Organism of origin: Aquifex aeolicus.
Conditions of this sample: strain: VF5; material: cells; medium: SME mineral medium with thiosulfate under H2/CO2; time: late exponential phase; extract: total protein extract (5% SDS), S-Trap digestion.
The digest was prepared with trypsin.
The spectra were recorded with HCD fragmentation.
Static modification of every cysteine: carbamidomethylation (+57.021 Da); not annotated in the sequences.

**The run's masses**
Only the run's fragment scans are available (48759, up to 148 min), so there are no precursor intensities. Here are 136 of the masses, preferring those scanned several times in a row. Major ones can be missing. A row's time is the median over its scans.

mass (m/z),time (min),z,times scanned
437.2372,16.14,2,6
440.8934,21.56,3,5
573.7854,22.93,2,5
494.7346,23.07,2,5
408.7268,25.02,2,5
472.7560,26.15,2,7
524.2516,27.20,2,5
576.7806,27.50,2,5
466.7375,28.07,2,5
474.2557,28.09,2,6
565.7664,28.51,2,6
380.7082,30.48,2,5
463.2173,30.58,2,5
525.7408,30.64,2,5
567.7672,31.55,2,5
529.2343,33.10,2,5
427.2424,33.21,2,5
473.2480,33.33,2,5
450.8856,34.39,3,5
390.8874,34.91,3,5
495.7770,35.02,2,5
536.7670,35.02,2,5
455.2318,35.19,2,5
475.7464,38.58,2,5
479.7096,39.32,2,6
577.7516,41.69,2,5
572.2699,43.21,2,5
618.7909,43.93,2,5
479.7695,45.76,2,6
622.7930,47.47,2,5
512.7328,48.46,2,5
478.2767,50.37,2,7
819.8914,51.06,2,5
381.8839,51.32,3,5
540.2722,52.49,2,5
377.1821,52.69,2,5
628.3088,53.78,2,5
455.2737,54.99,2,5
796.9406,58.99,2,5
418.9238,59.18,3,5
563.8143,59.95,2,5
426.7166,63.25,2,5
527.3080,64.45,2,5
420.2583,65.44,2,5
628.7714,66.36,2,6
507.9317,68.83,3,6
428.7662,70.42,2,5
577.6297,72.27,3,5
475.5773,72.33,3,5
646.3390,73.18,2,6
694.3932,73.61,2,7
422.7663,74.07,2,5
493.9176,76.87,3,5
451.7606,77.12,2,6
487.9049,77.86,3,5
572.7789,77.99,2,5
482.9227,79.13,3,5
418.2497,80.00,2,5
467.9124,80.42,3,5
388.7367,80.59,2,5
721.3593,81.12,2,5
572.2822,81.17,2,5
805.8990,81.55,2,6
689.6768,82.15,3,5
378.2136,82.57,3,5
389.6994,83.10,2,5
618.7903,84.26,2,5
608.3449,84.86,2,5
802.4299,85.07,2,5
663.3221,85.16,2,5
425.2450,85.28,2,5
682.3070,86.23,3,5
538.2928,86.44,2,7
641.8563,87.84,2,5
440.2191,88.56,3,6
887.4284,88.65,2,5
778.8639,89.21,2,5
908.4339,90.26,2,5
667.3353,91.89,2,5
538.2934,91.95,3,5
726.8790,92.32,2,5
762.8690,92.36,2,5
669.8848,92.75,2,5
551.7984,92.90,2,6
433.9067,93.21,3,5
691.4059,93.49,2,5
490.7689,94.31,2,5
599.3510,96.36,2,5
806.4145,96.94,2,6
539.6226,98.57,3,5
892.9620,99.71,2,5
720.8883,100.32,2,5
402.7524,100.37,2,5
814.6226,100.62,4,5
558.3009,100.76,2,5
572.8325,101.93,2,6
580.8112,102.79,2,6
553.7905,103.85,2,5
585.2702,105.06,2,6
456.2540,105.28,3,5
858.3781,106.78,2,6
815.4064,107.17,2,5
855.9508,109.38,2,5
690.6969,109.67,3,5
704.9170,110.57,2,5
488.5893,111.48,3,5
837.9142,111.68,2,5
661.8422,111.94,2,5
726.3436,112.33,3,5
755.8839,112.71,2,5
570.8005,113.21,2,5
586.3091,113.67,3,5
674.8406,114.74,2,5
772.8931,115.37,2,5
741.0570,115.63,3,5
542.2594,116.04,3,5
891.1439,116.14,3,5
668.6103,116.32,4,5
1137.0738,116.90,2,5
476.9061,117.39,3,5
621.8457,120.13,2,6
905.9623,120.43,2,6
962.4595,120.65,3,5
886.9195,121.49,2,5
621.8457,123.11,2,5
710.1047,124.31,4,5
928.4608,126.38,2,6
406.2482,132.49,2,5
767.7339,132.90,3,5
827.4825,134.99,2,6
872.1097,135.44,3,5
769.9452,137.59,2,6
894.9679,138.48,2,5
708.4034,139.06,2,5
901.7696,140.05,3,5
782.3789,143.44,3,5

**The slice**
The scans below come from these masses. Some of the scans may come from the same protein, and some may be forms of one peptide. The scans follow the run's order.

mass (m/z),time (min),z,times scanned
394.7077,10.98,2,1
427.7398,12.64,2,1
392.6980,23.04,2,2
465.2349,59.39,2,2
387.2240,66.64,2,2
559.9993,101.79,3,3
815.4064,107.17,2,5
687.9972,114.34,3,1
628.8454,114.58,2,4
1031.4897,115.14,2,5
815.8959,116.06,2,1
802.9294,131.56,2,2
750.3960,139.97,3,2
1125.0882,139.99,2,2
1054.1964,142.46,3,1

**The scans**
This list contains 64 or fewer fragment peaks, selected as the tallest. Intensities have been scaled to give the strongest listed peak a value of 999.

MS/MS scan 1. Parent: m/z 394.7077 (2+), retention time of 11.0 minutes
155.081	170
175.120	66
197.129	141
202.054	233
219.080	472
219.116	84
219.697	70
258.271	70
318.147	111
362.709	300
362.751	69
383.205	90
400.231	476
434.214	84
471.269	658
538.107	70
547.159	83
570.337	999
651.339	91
Suggested sequence: AM[+15.9949]VAPQR (near certain)
Source protein: Phosphoglycerate kinase (pgk, O66519)
Peak identities: b2-CH4SO+ 155.081, y1+ 175.120, b2+ 219.080, b3+ 318.147, precursor-CH4SO++ 362.709, y3-NH3+ 383.205, y3+ 400.231, y4+ 471.269, y5+ 570.337

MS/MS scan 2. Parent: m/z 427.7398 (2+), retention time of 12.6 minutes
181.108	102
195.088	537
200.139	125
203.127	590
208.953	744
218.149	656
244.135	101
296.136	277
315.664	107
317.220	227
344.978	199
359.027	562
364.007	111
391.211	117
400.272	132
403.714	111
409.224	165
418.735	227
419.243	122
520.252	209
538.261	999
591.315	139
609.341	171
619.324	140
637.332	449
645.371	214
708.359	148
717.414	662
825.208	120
Suggested sequence: HGTIEVAK (near certain)
Source protein: Phosphoglycerate kinase (pgk, O66519)
Peak identities: b2+ 195.088, y2-H2O+ 200.139, y2+ 218.149, b3+ 296.136, y3+ 317.220, b4-H2O+ 391.211, b4+ 409.224, precursor-H2O++ 418.735, b5-H2O+ 520.252, b5+ 538.261, b6-H2O+ 619.324, b6+ 637.332, b7+ 708.359, y7+ 717.414

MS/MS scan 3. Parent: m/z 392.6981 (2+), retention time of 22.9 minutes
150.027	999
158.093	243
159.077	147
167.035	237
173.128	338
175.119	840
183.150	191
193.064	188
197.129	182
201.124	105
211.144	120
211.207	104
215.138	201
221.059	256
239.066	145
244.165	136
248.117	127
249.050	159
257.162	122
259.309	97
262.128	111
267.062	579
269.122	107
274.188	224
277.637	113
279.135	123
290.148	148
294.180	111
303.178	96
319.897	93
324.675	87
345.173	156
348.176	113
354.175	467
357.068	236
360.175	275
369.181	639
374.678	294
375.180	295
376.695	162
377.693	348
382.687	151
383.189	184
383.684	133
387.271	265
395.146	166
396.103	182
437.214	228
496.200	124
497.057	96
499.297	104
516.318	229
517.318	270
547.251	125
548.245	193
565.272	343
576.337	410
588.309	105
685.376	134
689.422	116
Suggested sequence: unknown

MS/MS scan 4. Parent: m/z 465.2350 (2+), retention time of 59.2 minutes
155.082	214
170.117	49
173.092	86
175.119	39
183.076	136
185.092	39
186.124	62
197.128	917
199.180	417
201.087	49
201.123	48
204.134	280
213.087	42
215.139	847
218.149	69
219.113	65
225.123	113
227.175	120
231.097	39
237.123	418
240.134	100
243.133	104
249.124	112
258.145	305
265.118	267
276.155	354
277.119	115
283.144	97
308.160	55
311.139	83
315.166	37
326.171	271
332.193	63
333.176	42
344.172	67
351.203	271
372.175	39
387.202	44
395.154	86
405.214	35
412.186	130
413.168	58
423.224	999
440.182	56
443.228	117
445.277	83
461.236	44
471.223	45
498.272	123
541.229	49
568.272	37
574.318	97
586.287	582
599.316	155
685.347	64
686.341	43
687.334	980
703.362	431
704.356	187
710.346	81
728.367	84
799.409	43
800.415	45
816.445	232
Suggested sequence: EITYFEK (near certain)
Source protein: Phosphoglycerate kinase (pgk, O66519)
Peak identities: a2+ 215.139, b2-H2O+ 225.123, int. TY-CO 237.123, b2+ 243.133, int. FE-CO 249.124, y2-H2O+ 258.145, int. TY 265.118, y2+ 276.155, int. FE 277.119, int. YF-CO 283.144, int. YF 311.139, b3-H2O+ 326.171, y5++ 344.172, y3-H2O+ 405.214, int. TYF 412.186, y3+ 423.224, int. YFE 440.182, int. TYFE 541.229, y4-H2O+ 568.272, y4+ 586.287, y5+ 687.334, y6+ 800.415
Another precursor seems to contribute: ILEELNAK, charge 2, m/z 465.27; its peaks: y2+ 218.149, b2+ 227.175, y3+ 332.193, y4+ 445.277, y5+ 574.318, y6+ 703.362, y7+ 816.445

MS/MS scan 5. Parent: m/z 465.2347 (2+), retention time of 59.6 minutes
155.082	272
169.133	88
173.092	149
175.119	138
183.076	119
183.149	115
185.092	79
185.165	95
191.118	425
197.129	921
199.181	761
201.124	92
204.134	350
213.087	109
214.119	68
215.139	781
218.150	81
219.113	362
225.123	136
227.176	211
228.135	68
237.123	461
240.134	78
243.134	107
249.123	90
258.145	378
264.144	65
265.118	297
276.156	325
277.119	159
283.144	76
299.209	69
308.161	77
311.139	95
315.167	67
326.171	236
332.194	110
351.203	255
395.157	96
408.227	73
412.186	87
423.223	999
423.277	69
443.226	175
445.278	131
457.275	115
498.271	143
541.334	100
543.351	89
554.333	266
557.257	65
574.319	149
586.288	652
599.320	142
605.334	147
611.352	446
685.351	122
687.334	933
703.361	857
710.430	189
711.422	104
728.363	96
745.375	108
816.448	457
Same precursor as scan 4 and at about the same time. The peaks in common include scan 4's b2+, y2+, y3+, y4+ and y5+.
Suggested sequence: EITYFEK (very likely)
Source protein: Phosphoglycerate kinase (pgk, O66519)
Peak identities: a2+ 215.139, b2-H2O+ 225.123, b2+ 243.134, y2-H2O+ 258.145, y2+ 276.156, b3-H2O+ 326.171, int. TYF 412.186, y3+ 423.223, y4+ 586.288, y5+ 687.334
Another precursor seems to contribute: ILEELNAK, charge 2, m/z 465.27; its peaks: y2+ 218.150, b2+ 227.176, y3+ 332.194, y4+ 445.278, y5+ 574.319, y6+ 703.361, y7+ 816.448

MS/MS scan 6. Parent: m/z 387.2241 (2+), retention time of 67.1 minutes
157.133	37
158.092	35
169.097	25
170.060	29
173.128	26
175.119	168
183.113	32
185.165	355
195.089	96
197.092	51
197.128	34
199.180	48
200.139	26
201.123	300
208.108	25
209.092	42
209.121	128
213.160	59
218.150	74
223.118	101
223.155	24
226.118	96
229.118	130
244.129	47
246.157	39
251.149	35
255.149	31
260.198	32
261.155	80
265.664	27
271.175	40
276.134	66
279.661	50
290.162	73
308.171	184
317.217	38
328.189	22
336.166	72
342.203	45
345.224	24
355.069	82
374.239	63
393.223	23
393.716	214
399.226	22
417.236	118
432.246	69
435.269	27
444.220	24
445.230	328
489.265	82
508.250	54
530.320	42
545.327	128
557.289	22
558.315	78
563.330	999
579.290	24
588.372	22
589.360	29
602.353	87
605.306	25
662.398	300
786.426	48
Suggested sequence: DLIDVAK (very likely)
Source protein: Phosphoglycerate kinase (pgk, O66519)
Peak identities: y2-H2O+ 200.139, a2+ 201.123, y2+ 218.150, b2+ 229.118, y3+ 317.217, b3+ 342.203, y4+ 432.246, y5+ 545.327

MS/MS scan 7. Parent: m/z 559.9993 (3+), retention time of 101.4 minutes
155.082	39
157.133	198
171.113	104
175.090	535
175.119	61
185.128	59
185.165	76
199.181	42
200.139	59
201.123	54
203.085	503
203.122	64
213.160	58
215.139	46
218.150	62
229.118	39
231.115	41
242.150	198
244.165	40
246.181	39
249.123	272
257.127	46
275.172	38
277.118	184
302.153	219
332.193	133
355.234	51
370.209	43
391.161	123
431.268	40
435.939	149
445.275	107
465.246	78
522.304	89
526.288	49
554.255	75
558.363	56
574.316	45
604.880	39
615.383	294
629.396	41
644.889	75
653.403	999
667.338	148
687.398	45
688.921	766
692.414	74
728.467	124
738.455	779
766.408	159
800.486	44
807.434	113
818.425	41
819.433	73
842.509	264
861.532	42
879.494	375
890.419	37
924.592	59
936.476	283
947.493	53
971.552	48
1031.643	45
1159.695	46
Suggested sequence: AMVAPQRPVVAILGGAK (near certain)
Source protein: Phosphoglycerate kinase (pgk, O66519)
Peak identities: int. AI-CO 157.133, int. VA 171.113, a2+ 175.090, int. AI 185.128, y2-H2O+ 200.139, y2-NH3+ 201.123, b2+ 203.085, int. MV-CO 203.122, y2+ 218.150, int. MV 231.115, y3+ 275.172, b3+ 302.153, y4+ 332.193, int. AILG 355.234, y5+ 445.275, y6+ 558.363, y12++ 604.880, y7+ 629.396, y13-NH3++ 644.889, y13++ 653.403, y14++ 688.921, y8+ 728.467, y15++ 738.455, y10+ 924.592

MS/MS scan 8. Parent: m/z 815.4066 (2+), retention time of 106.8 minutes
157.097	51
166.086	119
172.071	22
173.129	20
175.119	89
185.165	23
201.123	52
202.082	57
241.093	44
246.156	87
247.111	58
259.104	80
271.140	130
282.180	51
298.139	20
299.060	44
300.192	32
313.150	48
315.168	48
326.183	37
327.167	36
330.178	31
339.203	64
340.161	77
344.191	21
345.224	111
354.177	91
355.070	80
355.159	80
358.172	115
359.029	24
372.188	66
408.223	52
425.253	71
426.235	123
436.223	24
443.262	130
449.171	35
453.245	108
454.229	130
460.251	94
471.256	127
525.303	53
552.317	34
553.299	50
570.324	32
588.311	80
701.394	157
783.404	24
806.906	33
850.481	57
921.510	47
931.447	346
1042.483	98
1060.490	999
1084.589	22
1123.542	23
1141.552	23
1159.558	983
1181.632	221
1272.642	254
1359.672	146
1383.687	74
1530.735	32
Suggested sequence: VGNSLVEDDLQDVAR (near certain)
Source protein: Phosphoglycerate kinase (pgk, O66519)
Peak identities: b2+ 157.097, int. GN 172.071, int. SL-CO 173.129, y1+ 175.119, int. SL 201.123, int. NS 202.082, int. GNS-H2O 241.093, y2+ 246.156, int. GNS 259.104, b3+ 271.140, int. SLV-H2O 282.180, int. SLV 300.192, int. NSL 315.168, a4+ 330.178, b4-H2O+ 340.161, y3+ 345.224, b4+ 358.172, int. GNSL 372.188, a5+ 443.262, b5-H2O+ 453.245, b5-NH3+ 454.229, y4+ 460.251, b5+ 471.256, b6-H2O+ 552.317, b6-NH3+ 553.299, b6+ 570.324, y5+ 588.311, y6+ 701.394, y8+ 931.447, y9-H2O+ 1042.483, y9+ 1060.490, y10-H2O+ 1141.552, y10+ 1159.558, y11+ 1272.642, y12+ 1359.672, y14+ 1530.735
Another precursor seems to contribute: VM[+15.9949]SDPYAGQLTYIR, charge 2, m/z 815.41; its peaks: b2+ 247.111, b4+ 449.171, y7+ 850.481, y8+ 921.510, y10+ 1181.632, y12+ 1383.687

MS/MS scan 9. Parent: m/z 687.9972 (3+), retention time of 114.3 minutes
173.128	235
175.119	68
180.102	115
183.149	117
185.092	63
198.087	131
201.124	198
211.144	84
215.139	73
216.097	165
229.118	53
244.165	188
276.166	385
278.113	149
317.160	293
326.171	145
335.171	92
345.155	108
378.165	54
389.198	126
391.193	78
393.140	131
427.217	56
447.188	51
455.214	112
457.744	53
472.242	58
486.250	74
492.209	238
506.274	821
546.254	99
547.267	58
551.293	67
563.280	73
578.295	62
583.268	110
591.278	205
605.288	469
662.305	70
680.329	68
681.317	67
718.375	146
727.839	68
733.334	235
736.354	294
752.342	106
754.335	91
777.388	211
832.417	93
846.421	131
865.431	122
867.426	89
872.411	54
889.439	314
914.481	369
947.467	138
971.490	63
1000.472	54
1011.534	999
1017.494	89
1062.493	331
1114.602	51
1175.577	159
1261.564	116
Suggested sequence: VDYNVPLDEQGNIVDDTR (near certain)
Source protein: Phosphoglycerate kinase (pgk, O66519)
Peak identities: y1+ 175.119, y2+ 276.166, int. PLD 326.171, b3+ 378.165, y3+ 391.193, int. DYN 393.140, int. PLDE 455.214, b4+ 492.209, a5+ 563.280, int. PLDEQ 583.268, b5+ 591.278, y5+ 605.288, y6+ 718.375, y13-NH3++ 727.839, y13++ 736.354, y7+ 832.417, y8-NH3+ 872.411, y8+ 889.439, y9-NH3+ 1000.472, y9+ 1017.494, y11+ 1261.564

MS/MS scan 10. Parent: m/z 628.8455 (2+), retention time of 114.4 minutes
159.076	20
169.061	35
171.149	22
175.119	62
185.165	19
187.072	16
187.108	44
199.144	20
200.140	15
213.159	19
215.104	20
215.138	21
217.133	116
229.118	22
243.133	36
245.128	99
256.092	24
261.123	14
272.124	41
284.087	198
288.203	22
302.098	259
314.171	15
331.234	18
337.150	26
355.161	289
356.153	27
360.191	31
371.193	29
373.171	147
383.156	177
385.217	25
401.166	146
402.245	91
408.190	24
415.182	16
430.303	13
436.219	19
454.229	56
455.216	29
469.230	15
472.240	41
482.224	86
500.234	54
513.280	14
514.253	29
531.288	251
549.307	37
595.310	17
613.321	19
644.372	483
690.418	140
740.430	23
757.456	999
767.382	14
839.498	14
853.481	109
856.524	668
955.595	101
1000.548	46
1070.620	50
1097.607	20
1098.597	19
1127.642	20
Suggested sequence: EGDVVLLENLR (near certain)
Source protein: Phosphoglycerate kinase (pgk, O66519)
Peak identities: a2+ 159.076, b2-H2O+ 169.061, int. VV-CO 171.149, y1+ 175.119, int. VL-CO 185.165, b2+ 187.072, int. DV-CO 187.108, int. VV 199.144, int. VL 213.159, int. DV 215.104, int. LE-CO 215.138, int. LE 243.133, int. GDV 272.124, b3-H2O+ 284.087, y2+ 288.203, b3+ 302.098, int. DVV 314.171, int. GDVV 371.193, a4+ 373.171, b4-H2O+ 383.156, y3-NH3+ 385.217, b4+ 401.166, y3+ 402.245, a5+ 472.240, b5-H2O+ 482.224, b5+ 500.234, y4-H2O+ 513.280, y4+ 531.288, b6-H2O+ 595.310, b6+ 613.321, y5+ 644.372, y6-NH3+ 740.430, y6+ 757.456, y7-NH3+ 839.498, y7+ 856.524, y8+ 955.595, y9+ 1070.620, y10+ 1127.642

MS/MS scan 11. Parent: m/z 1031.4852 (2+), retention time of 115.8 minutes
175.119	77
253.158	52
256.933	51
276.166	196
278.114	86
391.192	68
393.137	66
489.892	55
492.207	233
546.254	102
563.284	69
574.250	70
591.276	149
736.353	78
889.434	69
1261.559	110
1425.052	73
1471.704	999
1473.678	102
Same neutral mass as scan 9, in a different charge state. Shared peaks include that scan's b4+, b5+, y1+, y2+, y3+, y8+, y11+ and y13++.
Suggested sequence: VDYNVPLDEQGNIVDDTR (very likely)
Source protein: Phosphoglycerate kinase (pgk, O66519)
Peak identities: y1+ 175.119, y2+ 276.166, int. YN 278.114, y3+ 391.192, int. DYN 393.137, b4+ 492.207, a5+ 563.284, b5-NH3+ 574.250, b5+ 591.276, y13++ 736.353, y8+ 889.434, y11+ 1261.559, y13+ 1471.704

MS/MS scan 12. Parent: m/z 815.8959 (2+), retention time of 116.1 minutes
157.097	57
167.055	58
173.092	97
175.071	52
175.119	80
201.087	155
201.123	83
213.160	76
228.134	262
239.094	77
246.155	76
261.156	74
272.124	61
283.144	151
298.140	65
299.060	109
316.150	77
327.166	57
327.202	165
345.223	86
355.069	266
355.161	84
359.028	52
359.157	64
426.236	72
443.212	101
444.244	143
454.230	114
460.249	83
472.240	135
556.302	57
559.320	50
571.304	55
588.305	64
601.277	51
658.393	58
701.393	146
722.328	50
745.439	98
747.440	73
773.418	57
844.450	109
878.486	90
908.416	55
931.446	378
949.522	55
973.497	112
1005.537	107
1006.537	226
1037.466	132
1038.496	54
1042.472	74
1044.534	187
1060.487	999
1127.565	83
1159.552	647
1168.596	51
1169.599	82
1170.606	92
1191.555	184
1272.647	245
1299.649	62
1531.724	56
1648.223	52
Compared with scan 8, this peptide measures about 0.98 Da heavier. The peaks in common include scan 8's y3+, y4+, y5+, y6+, y8+, y9+, y10+ and y11+. Moved by the same mass: scan 8's b3+ to 272.124, b4+ to 359.157, b5+ to 472.240, b6+ to 571.304, y14+ to 1531.724.
Suggested sequence: VGN[+0.9840]SLVEDDLQDVAR (near certain)
Source protein: Phosphoglycerate kinase (pgk, O66519)
Peak identities: b2+ 157.097, y1+ 175.119, int. SL 201.123, int. LV 213.160, y2+ 246.155, b3+ 272.124, int. N[+0.9840]SL-H2O 298.140, int. N[+0.9840]SL 316.150, y3+ 345.223, b4+ 359.157, a5+ 444.244, b5-H2O+ 454.230, y4+ 460.249, b5+ 472.240, b6+ 571.304, y5+ 588.305, y6+ 701.393, y8+ 931.446, y9-H2O+ 1042.472, y9+ 1060.487, y10+ 1159.552, y11+ 1272.647, y14+ 1531.724

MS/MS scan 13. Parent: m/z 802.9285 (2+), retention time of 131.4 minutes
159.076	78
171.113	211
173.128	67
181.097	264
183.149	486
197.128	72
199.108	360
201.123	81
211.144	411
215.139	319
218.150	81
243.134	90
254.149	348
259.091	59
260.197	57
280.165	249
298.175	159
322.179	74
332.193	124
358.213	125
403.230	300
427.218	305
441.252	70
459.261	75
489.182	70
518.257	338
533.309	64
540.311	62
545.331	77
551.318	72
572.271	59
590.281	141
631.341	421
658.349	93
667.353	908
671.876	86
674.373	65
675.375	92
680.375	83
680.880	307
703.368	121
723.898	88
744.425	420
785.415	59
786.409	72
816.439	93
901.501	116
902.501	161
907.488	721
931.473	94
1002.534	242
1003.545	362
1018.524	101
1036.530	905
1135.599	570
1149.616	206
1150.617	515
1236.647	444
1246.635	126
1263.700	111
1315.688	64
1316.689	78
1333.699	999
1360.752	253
Suggested sequence: ASLPTVEYLLDANAK (near certain)
Source protein: Phosphoglycerate kinase (pgk, O66519)
Peak identities: b2+ 159.076, int. PT-CO 171.113, int. PT-H2O 181.097, int. LP-CO 183.149, int. PT 199.108, y2-NH3+ 201.123, int. LP 211.144, y2+ 218.150, b3-H2O+ 254.149, int. SLP-H2O 280.165, int. SLP 298.175, y3+ 332.193, y4+ 403.230, int. PTVE 427.218, y5+ 518.257, b6-H2O+ 551.318, int. PTVEY 590.281, y6+ 631.341, y12-H2O++ 658.349, y12++ 667.353, int. PTVEYL 703.368, y13++ 723.898, y7+ 744.425, y8+ 907.488, y9-H2O+ 1018.524, y9+ 1036.530, y10+ 1135.599, y11+ 1236.647, y12-H2O+ 1315.688, y12-H2O+ iso1 1316.689, y12+ 1333.699

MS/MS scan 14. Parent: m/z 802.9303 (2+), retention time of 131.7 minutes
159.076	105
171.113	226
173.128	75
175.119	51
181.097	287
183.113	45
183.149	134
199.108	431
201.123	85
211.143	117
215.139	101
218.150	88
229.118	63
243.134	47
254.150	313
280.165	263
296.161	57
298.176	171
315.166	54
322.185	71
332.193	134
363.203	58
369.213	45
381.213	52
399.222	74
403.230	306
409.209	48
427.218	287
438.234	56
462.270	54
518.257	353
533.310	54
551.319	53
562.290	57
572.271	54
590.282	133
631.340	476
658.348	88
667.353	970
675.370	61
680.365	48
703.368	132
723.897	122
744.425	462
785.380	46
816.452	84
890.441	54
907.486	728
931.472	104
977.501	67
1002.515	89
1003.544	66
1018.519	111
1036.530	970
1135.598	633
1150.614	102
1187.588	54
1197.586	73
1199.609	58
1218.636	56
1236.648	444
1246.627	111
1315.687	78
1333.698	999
The same precursor as scan 13 and at about the same time. Recurring here: that scan's y7+, y8+, y9+, y10+, y11+, y12+, y12++ and y13++.
Suggested sequence: ASLPTVEYLLDANAK (near certain)
Source protein: Phosphoglycerate kinase (pgk, O66519)
Peak identities: b2+ 159.076, int. PT-CO 171.113, int. PT-H2O 181.097, int. LP-CO 183.149, int. PT 199.108, y2-NH3+ 201.123, int. LP 211.143, y2+ 218.150, int. VE 229.118, b3-H2O+ 254.150, int. SLP-H2O 280.165, int. SLP 298.176, y3-NH3+ 315.166, y3+ 332.193, b4+ 369.213, int. SLPT 399.222, y4+ 403.230, int. PTVE 427.218, y5+ 518.257, b6-H2O+ 551.319, int. PTVEY 590.282, y6+ 631.340, y12-H2O++ 658.348, y12++ 667.353, b7-H2O+ 680.365, int. PTVEYL 703.368, y13++ 723.897, y7+ 744.425, y8+ 907.486, y9-H2O+ 1018.519, y9+ 1036.530, y10+ 1135.598, y11-H2O+ 1218.636, y11+ 1236.648, y12-H2O+ 1315.687, y12+ 1333.698

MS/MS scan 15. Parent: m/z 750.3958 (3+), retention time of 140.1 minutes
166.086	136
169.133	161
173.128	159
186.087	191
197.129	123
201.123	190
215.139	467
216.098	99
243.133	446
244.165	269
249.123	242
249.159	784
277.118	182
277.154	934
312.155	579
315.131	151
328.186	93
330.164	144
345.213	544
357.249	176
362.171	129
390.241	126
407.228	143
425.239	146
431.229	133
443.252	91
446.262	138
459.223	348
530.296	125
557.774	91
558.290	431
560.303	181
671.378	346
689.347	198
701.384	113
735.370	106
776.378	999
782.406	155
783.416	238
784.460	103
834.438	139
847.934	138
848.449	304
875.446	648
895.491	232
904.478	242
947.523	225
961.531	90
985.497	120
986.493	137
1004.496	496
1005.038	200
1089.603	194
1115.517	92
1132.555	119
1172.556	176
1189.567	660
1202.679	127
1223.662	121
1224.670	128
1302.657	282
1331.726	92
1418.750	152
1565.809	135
Suggested sequence: LYLPVDFVIGQEVSENTPTK (near certain)
Source protein: Phosphoglycerate kinase (pgk, O66519)
Peak identities: int. PV-CO 169.133, int. GQ 186.087, int. PV 197.129, int. NT 216.098, a2+ 249.159, b2+ 277.154, int. PVD 312.155, int. GQE 315.131, y3-NH3+ 328.186, y3+ 345.213, int. VDF 362.171, b3+ 390.241, int. LPVD 425.239, y4+ 446.262, int. PVDF 459.223, y10-H2O++ 557.774, int. PVDFV 558.290, y5+ 560.303, int. PVDFVI 671.378, y6+ 689.347, b6+ 701.384, y7+ 776.378, b7+ 848.449, y8+ 875.446, b8+ 947.523, y9+ 1004.496, y10-NH3+ 1115.517, y10+ 1132.555, y11-NH3+ 1172.556, y11+ 1189.567, y12+ 1302.657
Another precursor seems to contribute: FETNLIDFLYPK, charge 2, m/z 750.39; its peaks: y2+ 244.165, b2+ 277.118, y3+ 407.228, y6+ 782.406, y7+ 895.491, y10+ 1223.662

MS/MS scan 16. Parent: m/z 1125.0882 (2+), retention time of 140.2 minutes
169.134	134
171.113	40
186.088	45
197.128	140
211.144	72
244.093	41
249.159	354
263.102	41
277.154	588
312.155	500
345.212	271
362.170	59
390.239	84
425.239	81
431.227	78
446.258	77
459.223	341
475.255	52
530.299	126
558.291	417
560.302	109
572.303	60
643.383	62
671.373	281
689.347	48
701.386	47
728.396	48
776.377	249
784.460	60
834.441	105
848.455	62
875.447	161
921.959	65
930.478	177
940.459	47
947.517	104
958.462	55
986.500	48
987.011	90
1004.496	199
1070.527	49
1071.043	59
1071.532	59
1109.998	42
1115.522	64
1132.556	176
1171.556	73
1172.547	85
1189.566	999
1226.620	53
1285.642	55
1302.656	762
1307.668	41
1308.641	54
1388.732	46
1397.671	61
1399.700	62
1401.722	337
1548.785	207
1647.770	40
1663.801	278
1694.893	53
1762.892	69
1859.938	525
The same neutral mass as scan 15, in a different charge state and at about the same time. Recurring here: that scan's y5+, y6+, y7+, y8+, y9+, y10+, y11+ and y12+.
Suggested sequence: LYLPVDFVIGQEVSENTPTK (near certain)
Source protein: Phosphoglycerate kinase (pgk, O66519)
Peak identities: int. PV-CO 169.134, int. IG 171.113, int. GQ 186.088, int. PV 197.128, int. LP 211.144, int. EN 244.093, a2+ 249.159, int. DF 263.102, b2+ 277.154, int. PVD 312.155, y3+ 345.212, int. VDF 362.170, b3+ 390.239, int. LPVD 425.239, y4+ 446.258, int. PVDF 459.223, int. DFVI 475.255, int. PVDFV 558.291, y5+ 560.302, int. PVDFVI 671.373, y6+ 689.347, b6+ 701.386, y7+ 776.377, b7+ 848.455, y8+ 875.447, y17-NH3++ 921.959, y17++ 930.478, b8+ 947.517, y18++ 987.011, y9+ 1004.496, y10-NH3+ 1115.522, y10+ 1132.556, y11-H2O+ 1171.556, y11-NH3+ 1172.547, y11+ 1189.566, y12-NH3+ 1285.642, y12+ 1302.656, y13+ 1401.722, y14+ 1548.785, y15+ 1663.801, y16+ 1762.892, y17+ 1859.938

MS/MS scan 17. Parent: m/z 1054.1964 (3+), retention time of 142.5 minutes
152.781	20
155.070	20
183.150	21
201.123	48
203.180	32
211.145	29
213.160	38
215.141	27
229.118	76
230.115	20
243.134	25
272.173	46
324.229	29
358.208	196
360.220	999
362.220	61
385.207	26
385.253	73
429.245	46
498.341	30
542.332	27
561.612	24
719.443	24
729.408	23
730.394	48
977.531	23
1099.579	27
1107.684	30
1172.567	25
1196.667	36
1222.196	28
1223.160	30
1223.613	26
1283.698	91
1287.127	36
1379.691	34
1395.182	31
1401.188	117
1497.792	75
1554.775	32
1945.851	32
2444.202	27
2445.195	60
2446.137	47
Suggested sequence: unassigned

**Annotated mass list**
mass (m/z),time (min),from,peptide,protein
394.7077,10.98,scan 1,AM[+15.9949]VAPQR,pgk
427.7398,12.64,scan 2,HGTIEVAK,pgk
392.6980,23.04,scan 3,no label,-
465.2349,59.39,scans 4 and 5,EITYFEK,pgk
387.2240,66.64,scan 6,DLIDVAK,pgk
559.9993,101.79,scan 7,AMVAPQRPVVAILGGAK,pgk
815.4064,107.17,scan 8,VGNSLVEDDLQDVAR,pgk
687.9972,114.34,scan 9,VDYNVPLDEQGNIVDDTR,pgk
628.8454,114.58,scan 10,EGDVVLLENLR,pgk
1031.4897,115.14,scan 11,VDYNVPLDEQGNIVDDTR,pgk
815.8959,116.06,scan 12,VGN[+0.9840]SLVEDDLQDVAR,pgk
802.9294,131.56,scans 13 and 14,ASLPTVEYLLDANAK,pgk
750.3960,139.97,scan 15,LYLPVDFVIGQEVSENTPTK,pgk
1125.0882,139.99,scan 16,LYLPVDFVIGQEVSENTPTK,pgk
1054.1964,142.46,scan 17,no label,-

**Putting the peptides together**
- Scans 1, 2, 4, 5, 6, 7, 8, 9, 10, 11, 12, 13, 14, 15 and 16: 10 peptides of Phosphoglycerate kinase (pgk, O66519). These scans cover residues 21-38, 41-55, 109-119, 176-199, 235-256, 262-281 and 331-338 of its 397 residues.